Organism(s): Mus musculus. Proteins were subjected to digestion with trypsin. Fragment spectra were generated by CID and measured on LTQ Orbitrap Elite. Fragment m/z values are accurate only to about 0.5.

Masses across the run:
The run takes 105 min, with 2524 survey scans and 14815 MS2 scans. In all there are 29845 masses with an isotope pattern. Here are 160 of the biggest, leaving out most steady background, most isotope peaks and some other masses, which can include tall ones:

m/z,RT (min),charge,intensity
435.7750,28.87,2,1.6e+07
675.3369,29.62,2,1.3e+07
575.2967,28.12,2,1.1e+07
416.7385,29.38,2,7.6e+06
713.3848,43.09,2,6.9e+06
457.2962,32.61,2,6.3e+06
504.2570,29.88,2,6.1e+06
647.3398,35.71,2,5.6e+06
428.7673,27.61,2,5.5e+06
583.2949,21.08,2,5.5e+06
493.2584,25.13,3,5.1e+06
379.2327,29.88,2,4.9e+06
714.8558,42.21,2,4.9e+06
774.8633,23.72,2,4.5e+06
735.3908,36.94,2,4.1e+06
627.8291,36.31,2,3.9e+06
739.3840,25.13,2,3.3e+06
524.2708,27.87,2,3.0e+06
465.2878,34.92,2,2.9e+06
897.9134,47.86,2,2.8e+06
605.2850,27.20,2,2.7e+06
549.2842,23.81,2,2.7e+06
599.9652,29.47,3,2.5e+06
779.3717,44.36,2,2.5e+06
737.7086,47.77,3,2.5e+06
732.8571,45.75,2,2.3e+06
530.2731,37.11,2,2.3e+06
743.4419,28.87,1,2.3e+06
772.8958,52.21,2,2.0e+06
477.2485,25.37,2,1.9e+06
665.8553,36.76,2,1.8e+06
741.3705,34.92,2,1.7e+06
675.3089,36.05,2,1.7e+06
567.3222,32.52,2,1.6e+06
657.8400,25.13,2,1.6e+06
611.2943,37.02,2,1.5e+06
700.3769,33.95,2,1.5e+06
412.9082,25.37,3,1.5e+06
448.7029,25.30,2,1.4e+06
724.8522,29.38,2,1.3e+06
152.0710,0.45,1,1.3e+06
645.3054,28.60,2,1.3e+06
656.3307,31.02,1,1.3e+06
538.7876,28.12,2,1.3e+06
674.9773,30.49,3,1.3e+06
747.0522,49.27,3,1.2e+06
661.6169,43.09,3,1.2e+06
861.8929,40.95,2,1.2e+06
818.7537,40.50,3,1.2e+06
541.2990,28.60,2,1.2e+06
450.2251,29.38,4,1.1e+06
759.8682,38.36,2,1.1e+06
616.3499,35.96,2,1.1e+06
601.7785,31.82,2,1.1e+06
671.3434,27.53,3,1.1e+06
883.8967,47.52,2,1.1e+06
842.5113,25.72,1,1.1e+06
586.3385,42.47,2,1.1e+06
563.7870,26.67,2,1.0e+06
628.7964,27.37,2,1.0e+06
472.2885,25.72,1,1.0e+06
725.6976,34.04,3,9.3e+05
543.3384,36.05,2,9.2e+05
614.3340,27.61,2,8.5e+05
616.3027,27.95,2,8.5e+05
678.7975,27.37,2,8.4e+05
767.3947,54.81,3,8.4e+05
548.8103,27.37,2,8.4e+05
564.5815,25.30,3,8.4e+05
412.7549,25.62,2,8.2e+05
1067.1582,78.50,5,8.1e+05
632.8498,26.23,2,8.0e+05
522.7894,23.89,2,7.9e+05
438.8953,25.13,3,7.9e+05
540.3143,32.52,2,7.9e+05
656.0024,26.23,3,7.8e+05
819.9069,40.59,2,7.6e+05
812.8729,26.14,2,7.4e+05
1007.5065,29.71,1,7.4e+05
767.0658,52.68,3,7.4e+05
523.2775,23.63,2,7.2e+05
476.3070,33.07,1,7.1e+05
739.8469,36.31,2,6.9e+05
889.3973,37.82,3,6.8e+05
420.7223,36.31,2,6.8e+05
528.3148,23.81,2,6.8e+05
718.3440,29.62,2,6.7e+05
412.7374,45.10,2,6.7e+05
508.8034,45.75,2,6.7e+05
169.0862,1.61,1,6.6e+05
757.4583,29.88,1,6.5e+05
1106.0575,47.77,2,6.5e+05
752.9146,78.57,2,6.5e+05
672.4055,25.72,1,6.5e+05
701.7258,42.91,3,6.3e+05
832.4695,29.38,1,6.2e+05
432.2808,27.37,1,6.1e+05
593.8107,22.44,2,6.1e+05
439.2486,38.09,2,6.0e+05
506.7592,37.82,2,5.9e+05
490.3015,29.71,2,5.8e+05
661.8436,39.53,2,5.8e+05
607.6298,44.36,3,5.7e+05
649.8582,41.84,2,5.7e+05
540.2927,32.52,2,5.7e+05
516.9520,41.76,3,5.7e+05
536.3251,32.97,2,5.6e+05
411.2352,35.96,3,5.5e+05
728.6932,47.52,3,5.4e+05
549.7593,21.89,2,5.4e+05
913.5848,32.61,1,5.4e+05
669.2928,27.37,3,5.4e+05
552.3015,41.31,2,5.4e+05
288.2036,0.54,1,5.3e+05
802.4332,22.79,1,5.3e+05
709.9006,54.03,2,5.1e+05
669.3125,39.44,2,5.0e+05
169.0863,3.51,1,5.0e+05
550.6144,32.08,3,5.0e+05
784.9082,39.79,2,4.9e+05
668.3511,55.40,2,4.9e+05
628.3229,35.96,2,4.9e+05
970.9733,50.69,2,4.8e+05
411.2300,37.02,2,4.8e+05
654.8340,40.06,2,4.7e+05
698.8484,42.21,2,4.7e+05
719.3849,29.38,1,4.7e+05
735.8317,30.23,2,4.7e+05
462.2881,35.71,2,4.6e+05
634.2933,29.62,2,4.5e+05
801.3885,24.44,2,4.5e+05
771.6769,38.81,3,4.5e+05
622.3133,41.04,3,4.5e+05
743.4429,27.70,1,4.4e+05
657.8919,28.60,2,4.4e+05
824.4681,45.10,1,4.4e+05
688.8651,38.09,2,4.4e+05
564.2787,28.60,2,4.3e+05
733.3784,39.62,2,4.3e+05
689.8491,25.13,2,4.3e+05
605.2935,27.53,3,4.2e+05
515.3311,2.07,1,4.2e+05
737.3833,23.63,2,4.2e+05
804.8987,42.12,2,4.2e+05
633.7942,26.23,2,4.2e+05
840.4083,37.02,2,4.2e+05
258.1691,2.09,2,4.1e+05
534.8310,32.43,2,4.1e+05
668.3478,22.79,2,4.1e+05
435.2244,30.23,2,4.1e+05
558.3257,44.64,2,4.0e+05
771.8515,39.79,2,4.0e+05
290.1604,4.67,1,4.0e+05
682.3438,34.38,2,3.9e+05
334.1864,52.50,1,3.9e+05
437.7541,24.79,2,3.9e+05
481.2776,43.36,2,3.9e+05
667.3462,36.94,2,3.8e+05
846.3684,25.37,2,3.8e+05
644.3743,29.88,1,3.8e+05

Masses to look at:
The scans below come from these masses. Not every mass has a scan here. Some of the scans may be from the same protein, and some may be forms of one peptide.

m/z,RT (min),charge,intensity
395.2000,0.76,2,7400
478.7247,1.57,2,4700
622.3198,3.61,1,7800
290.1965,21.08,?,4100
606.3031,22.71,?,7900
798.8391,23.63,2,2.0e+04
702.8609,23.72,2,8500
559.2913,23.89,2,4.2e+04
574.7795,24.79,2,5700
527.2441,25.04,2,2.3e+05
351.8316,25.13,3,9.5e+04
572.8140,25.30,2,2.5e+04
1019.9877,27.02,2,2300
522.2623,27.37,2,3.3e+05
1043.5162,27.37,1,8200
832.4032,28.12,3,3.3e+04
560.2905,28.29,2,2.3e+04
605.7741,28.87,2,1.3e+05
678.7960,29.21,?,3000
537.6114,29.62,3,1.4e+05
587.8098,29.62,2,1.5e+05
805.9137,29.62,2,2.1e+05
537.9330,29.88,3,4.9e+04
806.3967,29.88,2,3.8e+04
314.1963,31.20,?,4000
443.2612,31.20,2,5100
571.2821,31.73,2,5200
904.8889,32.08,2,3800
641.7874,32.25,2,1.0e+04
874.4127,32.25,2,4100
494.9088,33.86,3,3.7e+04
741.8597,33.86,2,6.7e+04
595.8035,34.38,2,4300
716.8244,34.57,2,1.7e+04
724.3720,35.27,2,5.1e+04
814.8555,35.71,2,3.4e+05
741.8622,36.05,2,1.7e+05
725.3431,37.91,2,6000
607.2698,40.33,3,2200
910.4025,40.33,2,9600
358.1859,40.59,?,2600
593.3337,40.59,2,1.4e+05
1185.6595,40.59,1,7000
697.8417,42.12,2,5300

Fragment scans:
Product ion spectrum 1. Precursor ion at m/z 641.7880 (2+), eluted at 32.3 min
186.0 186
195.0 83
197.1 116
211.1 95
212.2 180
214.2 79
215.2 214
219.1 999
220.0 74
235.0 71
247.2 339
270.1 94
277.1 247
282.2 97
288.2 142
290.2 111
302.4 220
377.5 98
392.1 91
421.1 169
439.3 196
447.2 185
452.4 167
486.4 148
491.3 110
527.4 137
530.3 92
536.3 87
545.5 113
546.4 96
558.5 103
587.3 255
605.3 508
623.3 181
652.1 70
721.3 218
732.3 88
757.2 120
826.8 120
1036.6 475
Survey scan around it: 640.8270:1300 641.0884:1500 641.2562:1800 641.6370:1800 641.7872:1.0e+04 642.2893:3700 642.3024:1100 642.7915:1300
Best candidate: VFEDAYTYM[Oxidation]K [0.98]
Ions assigned:
- 219.1: a2
- 247.2: b2
- 277.1: y2-NH3
- 439.3: y3-H2O
- 491.3: b4
- 558.5: y4
- 721.3: y5
- 1036.6: y8

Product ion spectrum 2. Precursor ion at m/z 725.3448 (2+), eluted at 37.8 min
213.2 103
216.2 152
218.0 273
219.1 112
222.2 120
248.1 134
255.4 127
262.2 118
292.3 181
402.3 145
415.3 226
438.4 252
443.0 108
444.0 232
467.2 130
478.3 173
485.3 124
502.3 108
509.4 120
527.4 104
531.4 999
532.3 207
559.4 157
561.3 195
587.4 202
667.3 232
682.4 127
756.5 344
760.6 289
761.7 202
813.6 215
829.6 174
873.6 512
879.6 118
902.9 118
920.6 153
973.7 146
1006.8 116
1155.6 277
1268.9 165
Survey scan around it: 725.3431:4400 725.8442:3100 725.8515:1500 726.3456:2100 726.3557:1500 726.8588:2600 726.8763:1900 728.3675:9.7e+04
Best candidate: SM[Oxidation]GWVLTQSPDGR [0.95]
Ions assigned:
- 292.3: b3
- 478.3: b4
- 531.4: y5
- 532.3: y5+i
- 559.4: b5-H2O
- 760.6: y7
- 873.6: y8
- 1006.8: b9

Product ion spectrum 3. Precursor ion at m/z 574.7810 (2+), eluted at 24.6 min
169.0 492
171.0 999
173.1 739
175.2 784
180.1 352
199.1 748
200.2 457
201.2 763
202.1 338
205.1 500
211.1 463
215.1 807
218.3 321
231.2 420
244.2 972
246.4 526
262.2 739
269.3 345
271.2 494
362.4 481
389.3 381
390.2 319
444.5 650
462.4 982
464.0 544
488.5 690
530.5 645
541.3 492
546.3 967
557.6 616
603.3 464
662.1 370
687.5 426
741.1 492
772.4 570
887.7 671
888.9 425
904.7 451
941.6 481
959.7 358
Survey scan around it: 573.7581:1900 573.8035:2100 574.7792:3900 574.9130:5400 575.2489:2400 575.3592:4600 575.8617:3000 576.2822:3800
Best candidate: M[Oxidation]NFHDVITR [0.95]
Ions assigned:
- 175.2: y1
- 262.2: b2
- 389.3: y3
- 444.5: y7²⁺
- 488.5: y4
- 546.3: b4
- 603.3: y5
- 887.7: y7

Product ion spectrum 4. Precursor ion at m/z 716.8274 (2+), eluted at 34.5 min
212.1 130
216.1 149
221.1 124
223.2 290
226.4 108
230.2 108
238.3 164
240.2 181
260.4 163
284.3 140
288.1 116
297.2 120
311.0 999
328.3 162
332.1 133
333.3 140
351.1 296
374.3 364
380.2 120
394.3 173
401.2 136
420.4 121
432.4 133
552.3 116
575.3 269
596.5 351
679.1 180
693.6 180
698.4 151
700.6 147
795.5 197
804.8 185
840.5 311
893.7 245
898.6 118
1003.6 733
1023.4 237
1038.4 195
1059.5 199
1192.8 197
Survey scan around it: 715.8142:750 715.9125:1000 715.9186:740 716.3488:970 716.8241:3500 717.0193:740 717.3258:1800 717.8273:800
Best candidate: EAQTYM[Oxidation]GDFNLK [0.98]
Ions assigned:
- 260.4: y2
- 374.3: y3
- 575.3: b5-H2O
- 693.6: y6
- 840.5: y7
- 1003.6: y8
- 1059.5: b9

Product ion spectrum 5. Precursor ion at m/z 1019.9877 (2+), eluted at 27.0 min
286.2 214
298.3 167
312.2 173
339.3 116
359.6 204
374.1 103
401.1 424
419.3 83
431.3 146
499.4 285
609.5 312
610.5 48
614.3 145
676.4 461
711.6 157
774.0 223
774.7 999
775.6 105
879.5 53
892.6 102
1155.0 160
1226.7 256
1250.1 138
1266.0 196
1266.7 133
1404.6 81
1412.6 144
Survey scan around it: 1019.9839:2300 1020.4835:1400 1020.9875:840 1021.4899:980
Best candidate: REDEEDIPYHQPQQVR [0.90]
Ions assigned:
- 286.2: b2
- 401.1: b3
- 609.5: y5-H2O
- 774.7: b6
- 775.6: b6+i
- 892.6: y7
- 1266.0: y10
- 1266.7: b10-H2O
- 1412.6: b11

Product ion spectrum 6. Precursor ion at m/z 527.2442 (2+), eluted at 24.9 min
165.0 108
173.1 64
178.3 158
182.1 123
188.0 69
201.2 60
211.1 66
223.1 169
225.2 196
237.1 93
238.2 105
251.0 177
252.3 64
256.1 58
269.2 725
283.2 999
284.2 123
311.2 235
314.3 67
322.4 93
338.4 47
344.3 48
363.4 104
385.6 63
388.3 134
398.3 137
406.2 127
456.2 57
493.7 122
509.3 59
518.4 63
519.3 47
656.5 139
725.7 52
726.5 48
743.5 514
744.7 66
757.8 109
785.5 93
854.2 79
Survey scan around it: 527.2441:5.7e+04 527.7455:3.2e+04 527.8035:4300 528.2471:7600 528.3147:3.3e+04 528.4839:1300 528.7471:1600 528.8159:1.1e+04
Best candidate: YFSHIHSY [0.99]
Ions assigned:
- 182.1: y1
- 269.2: y2
- 283.2: a2
- 311.2: b2
- 363.4: y6-H2O²⁺
- 388.3: y3-H2O
- 398.3: b3
- 406.2: y3
- 656.5: y5
- 743.5: y6
- 744.7: y6+i
- 785.5: b6

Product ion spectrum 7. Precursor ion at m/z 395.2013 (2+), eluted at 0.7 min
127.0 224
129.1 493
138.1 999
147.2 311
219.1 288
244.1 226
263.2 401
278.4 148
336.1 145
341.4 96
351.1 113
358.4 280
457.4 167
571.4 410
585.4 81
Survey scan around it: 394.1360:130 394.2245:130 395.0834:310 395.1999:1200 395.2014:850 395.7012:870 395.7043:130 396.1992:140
Best candidate: AM[Oxidation]NVNPK [0.99]
Ions assigned:
- 147.2: y1
- 219.1: b2
- 244.1: y2
- 341.4: y3-NH3
- 358.4: y3
- 457.4: y4
- 571.4: y5

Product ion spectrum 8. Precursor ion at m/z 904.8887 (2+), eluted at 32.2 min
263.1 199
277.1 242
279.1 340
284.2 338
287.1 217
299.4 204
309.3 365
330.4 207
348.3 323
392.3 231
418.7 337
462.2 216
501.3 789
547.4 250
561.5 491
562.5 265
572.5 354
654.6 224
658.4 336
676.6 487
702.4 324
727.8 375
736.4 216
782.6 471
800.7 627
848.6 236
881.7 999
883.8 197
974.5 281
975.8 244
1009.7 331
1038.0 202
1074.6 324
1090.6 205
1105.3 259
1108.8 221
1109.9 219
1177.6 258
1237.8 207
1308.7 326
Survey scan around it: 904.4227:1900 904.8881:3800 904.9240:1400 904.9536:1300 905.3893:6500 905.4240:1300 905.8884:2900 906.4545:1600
Best candidate: [Gln->pyro-Glu]-QLEM[Oxidation]AEVQDSNM[Oxidation]EAAK [0.90]
Ions assigned:
- 418.7: y4
- 501.3: b4
- 547.4: y5-H2O
- 572.5: b5
- 782.6: b7-H2O
- 800.7: b7
- 881.7: y8
- 1009.7: y9
- 1090.6: y10-H2O
- 1108.8: y10
- 1237.8: y11
- 1308.7: y12

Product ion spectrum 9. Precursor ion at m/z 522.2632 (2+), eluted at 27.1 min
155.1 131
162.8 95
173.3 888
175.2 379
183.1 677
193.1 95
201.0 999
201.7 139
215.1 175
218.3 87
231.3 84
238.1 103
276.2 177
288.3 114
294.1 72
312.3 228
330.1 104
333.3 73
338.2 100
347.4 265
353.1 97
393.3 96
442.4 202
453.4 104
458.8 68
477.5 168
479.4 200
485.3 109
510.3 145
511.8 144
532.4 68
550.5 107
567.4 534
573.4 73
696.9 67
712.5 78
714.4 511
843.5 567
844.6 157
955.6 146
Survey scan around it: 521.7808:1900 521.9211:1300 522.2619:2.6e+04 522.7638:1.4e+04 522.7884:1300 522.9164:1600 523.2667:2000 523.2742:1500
Best candidate: VTEFGYATR [0.99]
Ions assigned:
- 173.3: a2
- 175.2: y1
- 183.1: b2-H2O
- 201.0: b2
- 276.2: y2
- 312.3: b3-H2O
- 330.1: b3
- 347.4: y3
- 477.5: b4
- 510.3: y4
- 567.4: y5
- 714.4: y6
- 843.5: y7
- 844.6: y7+i

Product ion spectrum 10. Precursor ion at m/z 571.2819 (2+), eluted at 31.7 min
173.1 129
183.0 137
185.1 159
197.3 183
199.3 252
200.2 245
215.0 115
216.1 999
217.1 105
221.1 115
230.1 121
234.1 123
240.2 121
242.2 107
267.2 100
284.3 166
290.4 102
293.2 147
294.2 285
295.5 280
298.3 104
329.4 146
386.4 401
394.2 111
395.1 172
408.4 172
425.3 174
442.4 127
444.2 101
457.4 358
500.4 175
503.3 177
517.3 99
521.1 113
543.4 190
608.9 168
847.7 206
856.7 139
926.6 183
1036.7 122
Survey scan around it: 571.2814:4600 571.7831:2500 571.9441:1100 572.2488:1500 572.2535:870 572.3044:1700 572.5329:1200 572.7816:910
Best candidate: TNLENLYM[Oxidation]K [0.95]
Ions assigned:
- 199.3: b2-NH3
- 216.1: b2
- 294.2: y2
- 329.4: b3
- 457.4: y3
- 521.1: y8²⁺
- 926.6: y7

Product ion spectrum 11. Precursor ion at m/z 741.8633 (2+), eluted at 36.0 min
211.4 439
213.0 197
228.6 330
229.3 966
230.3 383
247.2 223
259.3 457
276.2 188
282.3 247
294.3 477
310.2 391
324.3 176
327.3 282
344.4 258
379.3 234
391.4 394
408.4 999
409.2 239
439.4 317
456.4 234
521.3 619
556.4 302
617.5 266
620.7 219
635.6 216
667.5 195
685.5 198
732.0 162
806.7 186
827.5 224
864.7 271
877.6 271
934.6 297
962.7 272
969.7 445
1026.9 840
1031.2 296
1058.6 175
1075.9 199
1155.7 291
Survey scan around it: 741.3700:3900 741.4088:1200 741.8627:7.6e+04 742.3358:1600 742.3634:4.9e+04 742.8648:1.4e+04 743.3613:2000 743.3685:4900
Best candidate: Q[Deamidated]VVEGGYEVLNM[Oxidation]K [0.98]
Ions assigned:
- 211.4: b2-H2O
- 229.3: b2
- 276.2: y2-H2O
- 294.3: y2
- 310.2: b3-H2O
- 408.4: y3
- 409.2: y3+i
- 439.4: b4-H2O
- 521.3: y4
- 620.7: y5
- 934.6: a9
- 962.7: b9
- 969.7: y8
- 1026.9: y9
- 1058.6: b10-NH3
- 1075.9: b10
- 1155.7: y10

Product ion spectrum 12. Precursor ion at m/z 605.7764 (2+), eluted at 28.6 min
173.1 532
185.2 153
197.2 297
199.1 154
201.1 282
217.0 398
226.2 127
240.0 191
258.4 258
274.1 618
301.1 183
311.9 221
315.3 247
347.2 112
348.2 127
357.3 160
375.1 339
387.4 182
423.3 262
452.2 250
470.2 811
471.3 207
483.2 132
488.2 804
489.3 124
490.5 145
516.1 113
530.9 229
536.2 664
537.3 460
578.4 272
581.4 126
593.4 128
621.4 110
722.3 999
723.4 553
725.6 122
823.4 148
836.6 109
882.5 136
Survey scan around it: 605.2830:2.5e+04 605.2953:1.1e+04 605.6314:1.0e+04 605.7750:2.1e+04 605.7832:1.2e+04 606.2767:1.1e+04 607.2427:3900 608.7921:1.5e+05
Best candidate: SADTLWNM[Oxidation]Q[Deamidated]K [0.50]; SADTLWN[Deamidated]M[Oxidation]QK [0.15]
The fragments leave the site open.
Ions assigned (best match):
- 274.1: b3
- 347.2: a4
- 375.1: b4
- 423.3: y3
- 470.2: b5-H2O
- 471.3: b5-H2O+i
- 488.2: b5
- 489.3: b5+i
- 537.3: y4

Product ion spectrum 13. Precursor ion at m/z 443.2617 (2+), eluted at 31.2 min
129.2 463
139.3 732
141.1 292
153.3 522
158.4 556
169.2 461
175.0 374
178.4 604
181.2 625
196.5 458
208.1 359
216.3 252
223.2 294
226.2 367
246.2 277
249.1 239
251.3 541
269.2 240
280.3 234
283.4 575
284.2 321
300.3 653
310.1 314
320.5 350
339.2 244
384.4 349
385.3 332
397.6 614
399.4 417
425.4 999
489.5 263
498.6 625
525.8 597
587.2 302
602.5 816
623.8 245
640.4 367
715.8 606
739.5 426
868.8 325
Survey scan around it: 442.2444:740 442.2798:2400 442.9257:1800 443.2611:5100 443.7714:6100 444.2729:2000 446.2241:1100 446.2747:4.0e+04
Best candidate: LGLLQDAR [0.98]
Ions assigned:
- 153.3: b2-H2O
- 246.2: y2
- 397.6: b4
- 489.5: y4
- 602.5: y5
- 640.4: b6
- 715.8: y6

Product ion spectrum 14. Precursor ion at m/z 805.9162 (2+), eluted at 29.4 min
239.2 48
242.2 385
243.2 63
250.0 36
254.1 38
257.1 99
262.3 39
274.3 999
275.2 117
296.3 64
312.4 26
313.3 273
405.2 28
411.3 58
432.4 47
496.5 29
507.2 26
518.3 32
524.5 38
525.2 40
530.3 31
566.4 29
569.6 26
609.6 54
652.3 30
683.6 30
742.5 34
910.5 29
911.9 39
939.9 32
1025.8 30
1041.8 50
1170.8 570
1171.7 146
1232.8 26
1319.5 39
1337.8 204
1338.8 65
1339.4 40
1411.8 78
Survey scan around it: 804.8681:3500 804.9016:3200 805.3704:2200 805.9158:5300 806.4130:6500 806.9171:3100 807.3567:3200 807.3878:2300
Best candidate: AQLKPYEQTYDVR [0.98]
Ions assigned:
- 257.1: y2-NH3
- 274.3: y2
- 296.3: b3-NH3
- 313.3: b3
- 683.6: b6-H2O
- 910.5: y7
- 1170.8: y9
- 1171.7: y9+i
- 1337.8: b11
- 1338.8: b11+i
- 1411.8: y11

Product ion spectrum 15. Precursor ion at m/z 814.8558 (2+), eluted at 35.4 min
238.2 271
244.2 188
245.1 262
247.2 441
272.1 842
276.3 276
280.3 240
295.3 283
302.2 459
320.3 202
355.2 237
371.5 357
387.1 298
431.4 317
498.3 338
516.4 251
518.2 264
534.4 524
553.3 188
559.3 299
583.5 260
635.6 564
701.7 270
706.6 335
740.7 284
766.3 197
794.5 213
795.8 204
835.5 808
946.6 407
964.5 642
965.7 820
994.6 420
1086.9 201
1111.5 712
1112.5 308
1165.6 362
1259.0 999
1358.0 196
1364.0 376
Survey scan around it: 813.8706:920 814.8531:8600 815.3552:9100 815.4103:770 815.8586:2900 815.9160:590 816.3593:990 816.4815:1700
Best candidate: GDVVM[Oxidation]FEEATEEEK [0.99]
Ions assigned:
- 244.2: a3
- 272.1: b3
- 276.3: y2
- 371.5: b4
- 516.4: y4-H2O
- 518.2: b5
- 534.4: y4
- 635.6: y5
- 706.6: y6
- 794.5: b7
- 835.5: y7
- 964.5: y8
- 994.6: b9
- 1111.5: y9
- 1112.5: y9+i
- 1259.0: y10
- 1358.0: y11

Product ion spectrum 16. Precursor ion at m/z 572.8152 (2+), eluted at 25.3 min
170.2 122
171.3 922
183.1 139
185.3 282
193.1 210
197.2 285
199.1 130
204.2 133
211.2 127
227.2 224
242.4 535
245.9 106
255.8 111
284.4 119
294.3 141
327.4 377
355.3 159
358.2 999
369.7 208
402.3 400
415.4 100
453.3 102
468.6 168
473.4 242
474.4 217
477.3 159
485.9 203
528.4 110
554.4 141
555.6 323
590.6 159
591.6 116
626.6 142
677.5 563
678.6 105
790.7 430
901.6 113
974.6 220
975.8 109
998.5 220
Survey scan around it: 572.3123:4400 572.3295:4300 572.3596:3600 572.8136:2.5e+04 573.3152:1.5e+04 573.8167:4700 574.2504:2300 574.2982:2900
Best candidate: VAAIISAEGDAK [0.99]
Ions assigned:
- 171.3: b2
- 242.4: b3
- 327.4: a4
- 355.3: b4
- 468.6: b5
- 555.6: b6
- 590.6: y6
- 626.6: b7
- 677.5: y7
- 678.6: y7+i
- 790.7: y8
- 974.6: y10
- 975.8: y10+i
- 998.5: b11

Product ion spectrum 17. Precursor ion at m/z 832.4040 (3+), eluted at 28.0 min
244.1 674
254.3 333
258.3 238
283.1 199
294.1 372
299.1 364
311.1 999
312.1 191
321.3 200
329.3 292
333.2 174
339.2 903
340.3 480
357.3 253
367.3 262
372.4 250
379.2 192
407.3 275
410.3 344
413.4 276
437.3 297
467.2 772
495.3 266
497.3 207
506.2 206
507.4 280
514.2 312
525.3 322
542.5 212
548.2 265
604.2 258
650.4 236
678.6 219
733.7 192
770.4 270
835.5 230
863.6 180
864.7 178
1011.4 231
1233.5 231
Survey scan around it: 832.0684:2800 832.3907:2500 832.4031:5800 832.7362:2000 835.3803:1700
Best candidate: unassigned

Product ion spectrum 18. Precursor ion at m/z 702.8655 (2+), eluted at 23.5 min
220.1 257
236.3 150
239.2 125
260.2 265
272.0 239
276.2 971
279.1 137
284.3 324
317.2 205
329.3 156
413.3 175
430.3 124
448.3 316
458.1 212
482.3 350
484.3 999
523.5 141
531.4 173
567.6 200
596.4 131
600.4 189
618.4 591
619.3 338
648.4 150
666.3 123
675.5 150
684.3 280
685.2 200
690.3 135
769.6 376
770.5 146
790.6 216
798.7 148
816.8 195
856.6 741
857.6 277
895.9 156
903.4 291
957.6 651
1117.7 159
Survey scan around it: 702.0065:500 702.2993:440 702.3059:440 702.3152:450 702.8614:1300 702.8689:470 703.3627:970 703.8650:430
Best candidate: M[Oxidation]QATTSPTSPVIR [0.99]
Ions assigned:
- 276.2: b2
- 329.3: b3-H2O
- 430.3: b4-H2O
- 448.3: b4
- 484.3: y4
- 531.4: b5-H2O
- 618.4: b6-H2O
- 769.6: y7
- 770.5: y7+i
- 856.6: y8
- 857.6: y8+i
- 903.4: b9-H2O
- 957.6: y9
- 1117.7: b11

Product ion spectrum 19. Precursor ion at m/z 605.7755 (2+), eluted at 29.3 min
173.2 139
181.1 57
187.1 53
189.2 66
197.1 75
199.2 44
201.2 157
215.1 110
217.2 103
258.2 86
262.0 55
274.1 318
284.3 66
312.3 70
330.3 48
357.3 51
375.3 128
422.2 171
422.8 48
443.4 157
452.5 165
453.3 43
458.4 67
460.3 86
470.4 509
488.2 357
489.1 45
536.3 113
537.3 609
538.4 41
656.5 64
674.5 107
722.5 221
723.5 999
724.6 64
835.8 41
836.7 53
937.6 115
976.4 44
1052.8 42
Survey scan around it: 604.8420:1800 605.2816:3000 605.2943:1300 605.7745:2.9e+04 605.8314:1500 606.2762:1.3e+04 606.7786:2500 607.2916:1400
Best candidate: SADTLWN[Deamidated]M[Oxidation]QK [0.85]; SADTLWNM[Oxidation]Q[Deamidated]K [0.10]
The fragments leave the site open.
Ions assigned (best match):
- 258.2: y2-NH3
- 274.1: b3
- 357.3: b4-H2O
- 375.3: b4
- 422.2: y3
- 460.3: a5 or y7-H2O²⁺
- 470.4: b5-H2O
- 488.2: b5
- 489.1: b5+i
- 537.3: y4
- 538.4: y4+i
- 656.5: b6-H2O
- 674.5: b6
- 723.5: y5
- 724.6: y5+i
- 937.6: y7

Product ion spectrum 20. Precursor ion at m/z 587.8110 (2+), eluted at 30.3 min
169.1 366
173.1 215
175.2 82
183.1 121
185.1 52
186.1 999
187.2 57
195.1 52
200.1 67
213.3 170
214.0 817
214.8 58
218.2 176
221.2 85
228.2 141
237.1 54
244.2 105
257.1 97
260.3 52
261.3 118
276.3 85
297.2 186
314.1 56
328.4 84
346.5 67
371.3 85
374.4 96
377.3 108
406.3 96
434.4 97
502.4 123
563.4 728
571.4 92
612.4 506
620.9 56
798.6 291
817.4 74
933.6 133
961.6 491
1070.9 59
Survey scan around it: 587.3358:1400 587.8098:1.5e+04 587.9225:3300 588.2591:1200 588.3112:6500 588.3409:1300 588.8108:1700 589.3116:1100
Best candidate: NVYGEPPSLAK [0.98]
Ions assigned:
- 186.1: a2
- 218.2: y2
- 371.3: y7²⁺
- 377.3: b3
- 406.3: a4
- 434.4: b4
- 563.4: b5
- 612.4: y6
- 798.6: y8
- 961.6: y9

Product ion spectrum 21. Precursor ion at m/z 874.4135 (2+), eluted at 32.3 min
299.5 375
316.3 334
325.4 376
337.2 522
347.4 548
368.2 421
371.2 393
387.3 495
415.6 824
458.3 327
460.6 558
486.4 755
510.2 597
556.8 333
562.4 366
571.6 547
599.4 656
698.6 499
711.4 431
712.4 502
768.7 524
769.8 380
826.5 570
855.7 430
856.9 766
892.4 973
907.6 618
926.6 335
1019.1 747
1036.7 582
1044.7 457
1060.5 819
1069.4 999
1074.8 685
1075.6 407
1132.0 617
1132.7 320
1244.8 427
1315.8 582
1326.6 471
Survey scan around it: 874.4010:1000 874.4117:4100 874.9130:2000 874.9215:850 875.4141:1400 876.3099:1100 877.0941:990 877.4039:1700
Best candidate: EM[Oxidation]VGALSTSSTSAYTAR [0.99]
Ions assigned:
- 347.4: y3
- 486.4: b5-H2O
- 599.4: b6-H2O
- 892.4: b9
- 1044.7: y10
- 1132.0: y11
- 1244.8: y12
- 1315.8: y13

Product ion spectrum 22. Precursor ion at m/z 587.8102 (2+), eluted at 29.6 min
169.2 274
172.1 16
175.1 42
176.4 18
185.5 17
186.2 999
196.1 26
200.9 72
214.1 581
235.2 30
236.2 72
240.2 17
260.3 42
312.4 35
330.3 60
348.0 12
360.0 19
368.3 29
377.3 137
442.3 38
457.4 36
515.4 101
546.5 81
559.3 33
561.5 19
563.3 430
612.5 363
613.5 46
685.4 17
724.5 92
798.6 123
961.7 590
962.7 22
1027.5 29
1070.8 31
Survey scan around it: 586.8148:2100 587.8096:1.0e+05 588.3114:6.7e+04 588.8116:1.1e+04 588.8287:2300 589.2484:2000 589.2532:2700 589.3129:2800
Same precursor as scan 20. The peaks in common include that scan's b3, b5, y6, y8 and y9.
Best candidate: NVYGEPPSLAK [0.90]
Ions assigned:
- 186.2: a2
- 196.1: b2-H2O
- 214.1: b2
- 377.3: b3
- 515.4: y5
- 546.5: b5-NH3
- 563.3: b5
- 612.5: y6
- 613.5: y6+i
- 724.5: y7-NH3
- 798.6: y8
- 961.7: y9
- 962.7: y9+i

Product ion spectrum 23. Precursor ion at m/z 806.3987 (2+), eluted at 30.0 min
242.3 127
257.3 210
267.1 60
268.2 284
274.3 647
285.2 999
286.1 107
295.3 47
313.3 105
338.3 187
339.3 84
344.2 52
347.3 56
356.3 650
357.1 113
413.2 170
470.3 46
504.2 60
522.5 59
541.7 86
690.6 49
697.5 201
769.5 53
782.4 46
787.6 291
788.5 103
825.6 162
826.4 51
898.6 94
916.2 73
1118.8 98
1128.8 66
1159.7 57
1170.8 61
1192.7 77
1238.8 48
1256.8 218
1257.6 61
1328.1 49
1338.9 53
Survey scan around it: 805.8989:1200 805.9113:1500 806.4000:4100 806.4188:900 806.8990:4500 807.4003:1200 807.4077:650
Best candidate: FHAPEDQPPVM[Oxidation]VTK [0.99]
Ions assigned:
- 257.3: a2
- 285.2: b2
- 338.3: b3-H2O
- 347.3: y3
- 356.3: b3
- 357.1: b3+i
- 413.2: b7²⁺
- 690.6: y6
- 697.5: b6
- 769.5: y7-H2O
- 787.6: y7
- 788.5: y7+i
- 825.6: b7
- 898.6: y8-NH3
- 1118.8: b10
- 1159.7: y10
- 1238.8: y11-H2O
- 1256.8: y11
- 1257.6: y11+i

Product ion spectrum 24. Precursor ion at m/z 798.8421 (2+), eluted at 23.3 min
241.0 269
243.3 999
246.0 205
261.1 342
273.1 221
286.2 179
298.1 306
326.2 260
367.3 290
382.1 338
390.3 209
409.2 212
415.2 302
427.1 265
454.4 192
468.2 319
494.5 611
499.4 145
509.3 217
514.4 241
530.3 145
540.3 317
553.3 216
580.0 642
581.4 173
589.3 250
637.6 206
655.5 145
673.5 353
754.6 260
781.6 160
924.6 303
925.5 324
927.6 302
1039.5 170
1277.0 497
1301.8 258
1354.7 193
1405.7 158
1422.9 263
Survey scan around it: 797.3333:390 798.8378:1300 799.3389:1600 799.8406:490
Best candidate: LESDIDNETM[Oxidation]EER [0.90]
Ions assigned:
- 243.3: b2
- 286.2: y2-H2O
- 530.3: a5
- 540.3: b5-H2O
- 655.5: b6-H2O
- 673.5: b6
- 924.6: y7
- 1039.5: y8
- 1354.7: y11
- 1405.7: b12-NH3
- 1422.9: b12

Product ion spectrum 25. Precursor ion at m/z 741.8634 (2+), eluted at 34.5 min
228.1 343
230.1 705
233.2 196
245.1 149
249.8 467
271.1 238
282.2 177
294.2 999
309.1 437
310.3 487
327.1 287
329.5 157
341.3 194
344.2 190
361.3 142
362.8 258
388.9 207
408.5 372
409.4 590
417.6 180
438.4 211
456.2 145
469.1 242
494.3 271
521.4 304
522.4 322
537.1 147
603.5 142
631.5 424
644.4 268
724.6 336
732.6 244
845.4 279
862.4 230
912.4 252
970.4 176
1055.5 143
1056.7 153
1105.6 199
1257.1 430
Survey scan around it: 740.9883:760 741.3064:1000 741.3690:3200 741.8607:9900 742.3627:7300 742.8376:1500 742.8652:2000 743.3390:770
Best candidate: QVVEGGYEVLN[Deamidated]M[Oxidation]K [0.98]
Ions assigned:
- 228.1: b2
- 294.2: y2
- 309.1: b3-H2O
- 310.3: b3-NH3
- 327.1: b3
- 409.4: y3
- 438.4: b4-H2O
- 456.2: b4
- 522.4: y4
- 845.4: b8-NH3
- 862.4: b8
- 970.4: y8

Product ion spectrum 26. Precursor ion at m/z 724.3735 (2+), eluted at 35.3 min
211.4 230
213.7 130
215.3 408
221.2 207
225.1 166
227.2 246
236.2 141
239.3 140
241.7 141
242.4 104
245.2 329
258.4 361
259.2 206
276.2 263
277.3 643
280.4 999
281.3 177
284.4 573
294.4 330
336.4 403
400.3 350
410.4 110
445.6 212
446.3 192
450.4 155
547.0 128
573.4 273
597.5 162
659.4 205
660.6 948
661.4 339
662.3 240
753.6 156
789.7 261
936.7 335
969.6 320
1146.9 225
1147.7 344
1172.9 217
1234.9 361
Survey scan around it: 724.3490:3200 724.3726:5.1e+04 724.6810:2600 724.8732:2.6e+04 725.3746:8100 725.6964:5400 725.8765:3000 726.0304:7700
Best candidate: ITSPLM[Oxidation]EPSSIEK [0.60]
Ions assigned:
- 215.3: b2
- 276.2: y2
- 284.4: b3-H2O
- 660.6: y6
- 789.7: y7
- 936.7: y8
- 1146.9: y10
- 1172.9: b11

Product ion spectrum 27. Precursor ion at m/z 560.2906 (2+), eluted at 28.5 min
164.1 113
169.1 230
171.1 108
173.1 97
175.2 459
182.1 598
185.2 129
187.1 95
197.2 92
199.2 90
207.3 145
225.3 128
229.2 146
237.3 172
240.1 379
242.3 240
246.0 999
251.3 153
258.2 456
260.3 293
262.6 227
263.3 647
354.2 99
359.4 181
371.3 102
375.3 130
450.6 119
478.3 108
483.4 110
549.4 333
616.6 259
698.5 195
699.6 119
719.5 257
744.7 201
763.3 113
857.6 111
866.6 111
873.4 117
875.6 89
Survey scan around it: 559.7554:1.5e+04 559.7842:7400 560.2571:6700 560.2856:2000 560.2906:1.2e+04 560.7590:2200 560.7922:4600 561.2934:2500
Best candidate: DM[Oxidation]LQEQVLK [0.90]
Ions assigned:
- 242.3: y2-H2O
- 260.3: y2
- 263.3: b2
- 359.4: y3
- 616.6: y5
- 744.7: y6
- 857.6: y7

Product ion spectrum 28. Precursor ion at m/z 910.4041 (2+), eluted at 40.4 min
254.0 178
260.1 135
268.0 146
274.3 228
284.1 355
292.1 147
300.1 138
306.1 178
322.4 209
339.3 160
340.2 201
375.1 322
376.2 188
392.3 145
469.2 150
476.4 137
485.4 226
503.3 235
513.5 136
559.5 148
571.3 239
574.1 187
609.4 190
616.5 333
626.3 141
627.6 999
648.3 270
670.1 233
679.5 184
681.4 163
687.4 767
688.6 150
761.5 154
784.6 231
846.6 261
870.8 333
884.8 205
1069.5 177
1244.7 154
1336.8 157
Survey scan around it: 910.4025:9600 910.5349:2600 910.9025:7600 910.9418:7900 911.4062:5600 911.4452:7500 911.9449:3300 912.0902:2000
Best candidate: HSDYLAPM[Oxidation]IQYHVDD [0.98]
Ions assigned:
- 340.2: b3
- 485.4: y4
- 503.3: b4
- 616.5: b5
- 648.3: y5
- 687.4: b6
- 688.6: b6+i
- 784.6: b7

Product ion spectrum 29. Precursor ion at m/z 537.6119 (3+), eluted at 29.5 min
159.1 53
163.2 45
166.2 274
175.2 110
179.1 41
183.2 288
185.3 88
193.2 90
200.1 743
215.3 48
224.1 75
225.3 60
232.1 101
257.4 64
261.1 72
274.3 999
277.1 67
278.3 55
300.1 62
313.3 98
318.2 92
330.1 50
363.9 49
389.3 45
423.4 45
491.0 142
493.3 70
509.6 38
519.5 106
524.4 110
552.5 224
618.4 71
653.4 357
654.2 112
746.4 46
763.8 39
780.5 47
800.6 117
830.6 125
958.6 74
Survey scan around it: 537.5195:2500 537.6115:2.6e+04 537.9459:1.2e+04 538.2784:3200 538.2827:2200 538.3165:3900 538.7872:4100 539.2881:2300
Best candidate: AQLKPYEQTYDVR [0.99]
Ions assigned:
- 175.2: y1
- 183.2: b2-NH3
- 200.1: b2
- 274.3: y2
- 313.3: b3
- 389.3: y3
- 423.4: b4-H2O
- 552.5: y4
- 653.4: y5
- 654.2: y5+i
- 830.6: b7
- 958.6: b8

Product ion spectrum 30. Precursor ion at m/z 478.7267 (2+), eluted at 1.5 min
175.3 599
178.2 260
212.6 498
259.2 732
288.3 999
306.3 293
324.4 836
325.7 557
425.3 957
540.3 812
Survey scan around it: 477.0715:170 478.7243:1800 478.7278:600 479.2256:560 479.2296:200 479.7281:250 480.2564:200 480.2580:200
Best candidate: ADHTDEIR [0.98]
Ions assigned:
- 175.3: y1
- 288.3: y2
- 306.3: b3-H2O
- 425.3: b4
- 540.3: b5

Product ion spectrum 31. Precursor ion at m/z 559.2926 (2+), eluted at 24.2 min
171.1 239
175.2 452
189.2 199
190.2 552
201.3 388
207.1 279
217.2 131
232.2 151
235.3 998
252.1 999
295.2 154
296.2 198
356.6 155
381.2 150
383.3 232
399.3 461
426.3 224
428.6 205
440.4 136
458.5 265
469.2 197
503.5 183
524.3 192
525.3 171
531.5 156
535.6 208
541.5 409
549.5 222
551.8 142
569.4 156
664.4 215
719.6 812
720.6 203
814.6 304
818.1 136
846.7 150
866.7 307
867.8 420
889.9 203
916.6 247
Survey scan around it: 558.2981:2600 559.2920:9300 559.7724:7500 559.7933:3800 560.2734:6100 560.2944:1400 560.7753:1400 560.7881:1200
Best candidate: NHFGISTVSR [0.95]
Ions assigned:
- 175.2: y1
- 235.3: b2-NH3
- 252.1: b2
- 381.2: b3-H2O
- 399.3: b3
- 531.5: y5-H2O
- 549.5: y5
- 569.4: b5
- 719.6: y7
- 720.6: y7+i
- 866.7: y8

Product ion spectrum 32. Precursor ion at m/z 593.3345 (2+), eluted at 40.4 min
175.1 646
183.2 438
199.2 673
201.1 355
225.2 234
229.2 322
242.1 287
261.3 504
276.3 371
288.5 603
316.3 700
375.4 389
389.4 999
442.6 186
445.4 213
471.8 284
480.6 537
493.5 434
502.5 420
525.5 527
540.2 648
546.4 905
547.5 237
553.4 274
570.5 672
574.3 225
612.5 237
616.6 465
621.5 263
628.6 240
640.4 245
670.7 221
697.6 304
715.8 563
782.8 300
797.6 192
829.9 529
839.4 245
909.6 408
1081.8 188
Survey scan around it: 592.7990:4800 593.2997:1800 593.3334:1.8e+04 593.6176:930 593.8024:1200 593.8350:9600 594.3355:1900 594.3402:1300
Best candidate: DLQNVNITLR [0.99]
Ions assigned:
- 175.1: y1
- 201.1: a2
- 229.2: b2
- 288.5: y2
- 389.4: y3
- 502.5: y4
- 553.4: b5-NH3
- 570.5: b5
- 616.6: y5
- 715.8: y6
- 797.6: b7
- 829.9: y7

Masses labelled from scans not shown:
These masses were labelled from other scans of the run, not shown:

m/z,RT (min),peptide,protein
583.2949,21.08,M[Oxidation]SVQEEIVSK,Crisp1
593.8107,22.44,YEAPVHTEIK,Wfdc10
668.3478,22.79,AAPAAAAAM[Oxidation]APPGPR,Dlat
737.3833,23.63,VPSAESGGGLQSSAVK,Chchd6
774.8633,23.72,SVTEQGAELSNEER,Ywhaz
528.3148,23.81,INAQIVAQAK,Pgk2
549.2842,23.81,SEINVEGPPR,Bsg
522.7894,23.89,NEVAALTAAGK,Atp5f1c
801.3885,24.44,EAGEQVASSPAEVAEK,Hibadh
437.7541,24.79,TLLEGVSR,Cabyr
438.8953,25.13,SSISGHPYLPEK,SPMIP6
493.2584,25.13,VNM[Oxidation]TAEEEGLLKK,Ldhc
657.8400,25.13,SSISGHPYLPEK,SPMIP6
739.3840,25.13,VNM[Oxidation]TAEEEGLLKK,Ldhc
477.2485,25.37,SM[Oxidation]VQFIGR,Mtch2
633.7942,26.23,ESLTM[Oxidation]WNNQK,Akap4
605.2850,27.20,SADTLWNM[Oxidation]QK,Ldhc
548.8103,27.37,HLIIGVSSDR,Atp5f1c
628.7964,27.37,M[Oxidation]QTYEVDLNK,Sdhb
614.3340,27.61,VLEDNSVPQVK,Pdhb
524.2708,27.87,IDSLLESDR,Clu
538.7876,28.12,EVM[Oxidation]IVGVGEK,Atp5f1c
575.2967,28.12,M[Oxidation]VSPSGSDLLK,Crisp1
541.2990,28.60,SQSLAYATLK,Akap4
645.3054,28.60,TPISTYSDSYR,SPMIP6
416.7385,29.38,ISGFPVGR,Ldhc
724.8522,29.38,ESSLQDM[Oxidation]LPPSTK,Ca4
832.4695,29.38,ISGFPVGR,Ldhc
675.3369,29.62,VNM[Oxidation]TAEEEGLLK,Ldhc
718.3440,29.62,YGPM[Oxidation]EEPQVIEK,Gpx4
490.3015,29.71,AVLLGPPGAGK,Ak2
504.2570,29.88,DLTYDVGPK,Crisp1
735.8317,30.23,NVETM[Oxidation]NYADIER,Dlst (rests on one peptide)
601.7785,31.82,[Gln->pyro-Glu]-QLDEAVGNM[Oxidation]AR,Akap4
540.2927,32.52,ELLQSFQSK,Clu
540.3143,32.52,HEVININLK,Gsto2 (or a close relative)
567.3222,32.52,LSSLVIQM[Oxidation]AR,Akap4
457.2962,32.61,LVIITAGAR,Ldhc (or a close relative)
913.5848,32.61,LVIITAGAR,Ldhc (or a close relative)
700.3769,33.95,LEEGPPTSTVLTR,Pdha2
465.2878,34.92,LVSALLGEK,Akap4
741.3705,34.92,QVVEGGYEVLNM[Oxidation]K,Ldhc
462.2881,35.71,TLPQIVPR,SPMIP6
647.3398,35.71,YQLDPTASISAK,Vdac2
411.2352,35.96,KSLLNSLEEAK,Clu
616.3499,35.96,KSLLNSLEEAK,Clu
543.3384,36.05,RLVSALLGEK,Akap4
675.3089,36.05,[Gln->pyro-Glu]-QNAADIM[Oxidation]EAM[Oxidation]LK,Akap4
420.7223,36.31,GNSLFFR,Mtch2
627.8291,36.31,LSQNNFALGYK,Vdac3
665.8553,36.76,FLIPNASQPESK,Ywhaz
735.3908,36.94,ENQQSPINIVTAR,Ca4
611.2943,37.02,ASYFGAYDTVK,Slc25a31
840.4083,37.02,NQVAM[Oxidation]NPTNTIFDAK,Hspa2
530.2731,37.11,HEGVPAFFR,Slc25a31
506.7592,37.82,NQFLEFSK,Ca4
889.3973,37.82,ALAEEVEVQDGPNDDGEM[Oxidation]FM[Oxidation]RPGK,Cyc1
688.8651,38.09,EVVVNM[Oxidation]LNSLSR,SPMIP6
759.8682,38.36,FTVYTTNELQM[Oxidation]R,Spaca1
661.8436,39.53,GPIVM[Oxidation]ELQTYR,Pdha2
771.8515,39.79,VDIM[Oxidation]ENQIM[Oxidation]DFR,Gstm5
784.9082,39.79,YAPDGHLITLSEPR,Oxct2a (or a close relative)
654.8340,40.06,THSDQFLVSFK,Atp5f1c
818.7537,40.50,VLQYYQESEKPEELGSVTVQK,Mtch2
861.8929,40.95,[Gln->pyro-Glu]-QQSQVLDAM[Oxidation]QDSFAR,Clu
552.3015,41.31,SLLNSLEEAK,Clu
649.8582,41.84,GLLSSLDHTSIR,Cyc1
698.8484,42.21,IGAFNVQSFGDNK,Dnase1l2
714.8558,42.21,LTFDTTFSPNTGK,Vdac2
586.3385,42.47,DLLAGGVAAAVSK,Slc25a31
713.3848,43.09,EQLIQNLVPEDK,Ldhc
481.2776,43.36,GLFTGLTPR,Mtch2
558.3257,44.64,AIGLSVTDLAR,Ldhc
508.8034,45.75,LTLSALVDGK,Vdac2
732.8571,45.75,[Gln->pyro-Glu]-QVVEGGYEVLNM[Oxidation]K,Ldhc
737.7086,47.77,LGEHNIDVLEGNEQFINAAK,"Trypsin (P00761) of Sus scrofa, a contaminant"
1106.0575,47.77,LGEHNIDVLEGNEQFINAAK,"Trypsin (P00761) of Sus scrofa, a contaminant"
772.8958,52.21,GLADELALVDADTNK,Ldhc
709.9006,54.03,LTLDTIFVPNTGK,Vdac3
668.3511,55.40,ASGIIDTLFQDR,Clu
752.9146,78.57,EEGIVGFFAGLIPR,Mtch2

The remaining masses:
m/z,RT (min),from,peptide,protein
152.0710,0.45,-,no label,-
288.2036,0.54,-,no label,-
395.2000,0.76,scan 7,AM[Oxidation]NVNPK,Spata18
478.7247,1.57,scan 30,ADHTDEIR,Ces5a
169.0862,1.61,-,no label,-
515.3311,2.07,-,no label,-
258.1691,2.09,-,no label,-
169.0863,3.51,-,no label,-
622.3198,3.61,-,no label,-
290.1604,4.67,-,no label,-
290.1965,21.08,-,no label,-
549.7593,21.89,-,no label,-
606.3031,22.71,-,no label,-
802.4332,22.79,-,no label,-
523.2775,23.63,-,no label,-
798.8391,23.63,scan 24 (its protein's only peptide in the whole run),LESDIDNETM[Oxidation]EER,Cfap70 (rests on one peptide)
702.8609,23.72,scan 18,M[Oxidation]QATTSPTSPVIR,Iqcn
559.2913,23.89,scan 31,NHFGISTVSR,Spata18
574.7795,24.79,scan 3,M[Oxidation]NFHDVITR,Iqcg
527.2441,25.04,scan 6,YFSHIHSY,Serpina16
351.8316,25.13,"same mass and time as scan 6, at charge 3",YFSHIHSY,Serpina16
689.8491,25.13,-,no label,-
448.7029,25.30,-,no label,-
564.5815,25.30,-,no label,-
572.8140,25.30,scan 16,VAAIISAEGDAK,Prohibitin (Q3V2K0)
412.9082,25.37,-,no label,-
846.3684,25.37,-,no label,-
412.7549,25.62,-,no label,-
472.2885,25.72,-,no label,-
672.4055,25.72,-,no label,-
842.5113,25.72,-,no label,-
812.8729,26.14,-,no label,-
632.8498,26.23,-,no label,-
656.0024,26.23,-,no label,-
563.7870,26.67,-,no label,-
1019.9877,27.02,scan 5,REDEEDIPYHQPQQVR,Iqcn
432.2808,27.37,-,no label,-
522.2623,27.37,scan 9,VTEFGYATR,Spmip5
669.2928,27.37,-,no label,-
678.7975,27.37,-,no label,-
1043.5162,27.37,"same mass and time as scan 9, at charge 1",VTEFGYATR,Spmip5
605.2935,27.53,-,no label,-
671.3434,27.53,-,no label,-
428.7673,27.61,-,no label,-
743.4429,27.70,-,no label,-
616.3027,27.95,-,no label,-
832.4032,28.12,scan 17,no label,-
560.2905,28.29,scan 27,DM[Oxidation]LQEQVLK,Irgc
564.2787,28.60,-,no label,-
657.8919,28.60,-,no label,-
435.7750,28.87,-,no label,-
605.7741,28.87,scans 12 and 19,SADTLWN[Deamidated]M[Oxidation]QK (site uncertain),Ldhc
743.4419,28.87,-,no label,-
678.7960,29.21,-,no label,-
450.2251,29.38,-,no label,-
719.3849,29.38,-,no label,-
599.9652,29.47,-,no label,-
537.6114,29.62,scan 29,AQLKPYEQTYDVR,Spmip5
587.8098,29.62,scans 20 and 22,NVYGEPPSLAK,Spmip5
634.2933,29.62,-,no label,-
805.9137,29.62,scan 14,AQLKPYEQTYDVR,Spmip5
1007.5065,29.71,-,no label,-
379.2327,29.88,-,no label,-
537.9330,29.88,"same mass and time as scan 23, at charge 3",FHAPEDQPPVM[Oxidation]VTK,Iqcn
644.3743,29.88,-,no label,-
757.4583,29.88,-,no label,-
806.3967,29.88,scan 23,FHAPEDQPPVM[Oxidation]VTK,Iqcn
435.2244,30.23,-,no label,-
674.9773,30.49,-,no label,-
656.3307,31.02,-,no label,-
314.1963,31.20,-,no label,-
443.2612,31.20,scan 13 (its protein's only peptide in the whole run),LGLLQDAR,Igbp1b (rests on one peptide)
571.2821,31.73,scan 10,TNLENLYM[Oxidation]K,Iqcg
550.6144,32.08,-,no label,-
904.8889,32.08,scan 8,[Gln->pyro-Glu]-QLEM[Oxidation]AEVQDSNM[Oxidation]EAAK,ODAD3
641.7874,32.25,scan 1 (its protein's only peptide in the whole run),VFEDAYTYM[Oxidation]K,Dnah8 (rests on one peptide)
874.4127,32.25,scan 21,EM[Oxidation]VGALSTSSTSAYTAR,Odad1
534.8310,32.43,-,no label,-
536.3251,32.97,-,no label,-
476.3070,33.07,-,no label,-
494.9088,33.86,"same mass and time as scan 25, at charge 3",QVVEGGYEVLN[Deamidated]M[Oxidation]K,Ldhc
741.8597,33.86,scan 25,QVVEGGYEVLN[Deamidated]M[Oxidation]K,Ldhc
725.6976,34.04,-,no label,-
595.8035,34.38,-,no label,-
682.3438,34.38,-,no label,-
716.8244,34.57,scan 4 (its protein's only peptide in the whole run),EAQTYM[Oxidation]GDFNLK,Cfap44 (rests on one peptide)
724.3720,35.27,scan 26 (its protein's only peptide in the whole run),ITSPLM[Oxidation]EPSSIEK (uncertain),"Psma5, if the peptide is right (rests on one peptide)"
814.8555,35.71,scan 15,GDVVM[Oxidation]FEEATEEEK,Ces5a
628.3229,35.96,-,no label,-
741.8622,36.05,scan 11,Q[Deamidated]VVEGGYEVLNM[Oxidation]K,Ldhc
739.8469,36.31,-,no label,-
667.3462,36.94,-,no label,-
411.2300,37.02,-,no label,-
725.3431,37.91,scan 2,SM[Oxidation]GWVLTQSPDGR,Gykl1
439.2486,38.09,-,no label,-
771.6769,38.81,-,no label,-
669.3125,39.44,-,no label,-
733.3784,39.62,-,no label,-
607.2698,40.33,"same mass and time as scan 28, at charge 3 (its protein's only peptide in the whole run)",HSDYLAPM[Oxidation]IQYHVDD,Cimap1b (rests on one peptide)
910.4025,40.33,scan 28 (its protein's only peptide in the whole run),HSDYLAPM[Oxidation]IQYHVDD,Cimap1b (rests on one peptide)
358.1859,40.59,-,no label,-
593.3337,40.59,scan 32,DLQNVNITLR,Prohibitin (Q3V2K0)
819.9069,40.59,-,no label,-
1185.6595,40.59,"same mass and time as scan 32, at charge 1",DLQNVNITLR,Prohibitin (Q3V2K0)
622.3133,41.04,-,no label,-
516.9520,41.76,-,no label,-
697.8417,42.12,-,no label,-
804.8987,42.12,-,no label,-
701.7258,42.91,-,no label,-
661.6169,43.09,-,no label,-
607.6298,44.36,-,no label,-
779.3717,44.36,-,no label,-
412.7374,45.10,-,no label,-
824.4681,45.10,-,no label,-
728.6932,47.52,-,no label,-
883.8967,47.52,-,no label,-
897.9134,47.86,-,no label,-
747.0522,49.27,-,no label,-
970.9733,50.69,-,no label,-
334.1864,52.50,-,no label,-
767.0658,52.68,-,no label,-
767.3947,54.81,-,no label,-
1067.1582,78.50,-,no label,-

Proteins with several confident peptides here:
- Scans 3 and 10: 2 peptides of Dynein regulatory complex protein 9 (Iqcg, Q80W32). These scans cover residues 186-194 and 241-249 of its 419 residues.
- Scans 5, 18 and 23: 3 peptides of IQ domain-containing protein N (Iqcn, A0A1D5RMD1). These scans cover residues 138-167 and 328-340 of its 1437 residues.
- Scans 7 and 31: 2 peptides of Mitochondria-eating protein (Spata18, Q0P557). These scans cover residues 397-403 and 514-523 of its 537 residues.
- Scans 9, 14, 20, 22 and 29: 3 peptides of Sperm-associated microtubule inner protein 5 (Spmip5, Q9CQT6). These scans cover residues 117-125, 147-159 and 214-224 of its 229 residues.
- Scans 11, 19 and 25: 2 peptides of L-lactate dehydrogenase C chain (Ldhc, P00342). These scans cover residues 233-245 and 319-328 of its 332 residues. Scan 12 may belong here too.
- Scans 15 and 30: 2 peptides of Carboxylesterase 5A (Ces5a, Q6AW46). These scans cover residues 452-459 and 469-482 of its 575 residues.
- Scans 16 and 32: 2 peptides of Prohibitin (1700071K01Rik, Q3V2K0). These scans cover residues 84-93 and 208-219 of its 271 residues.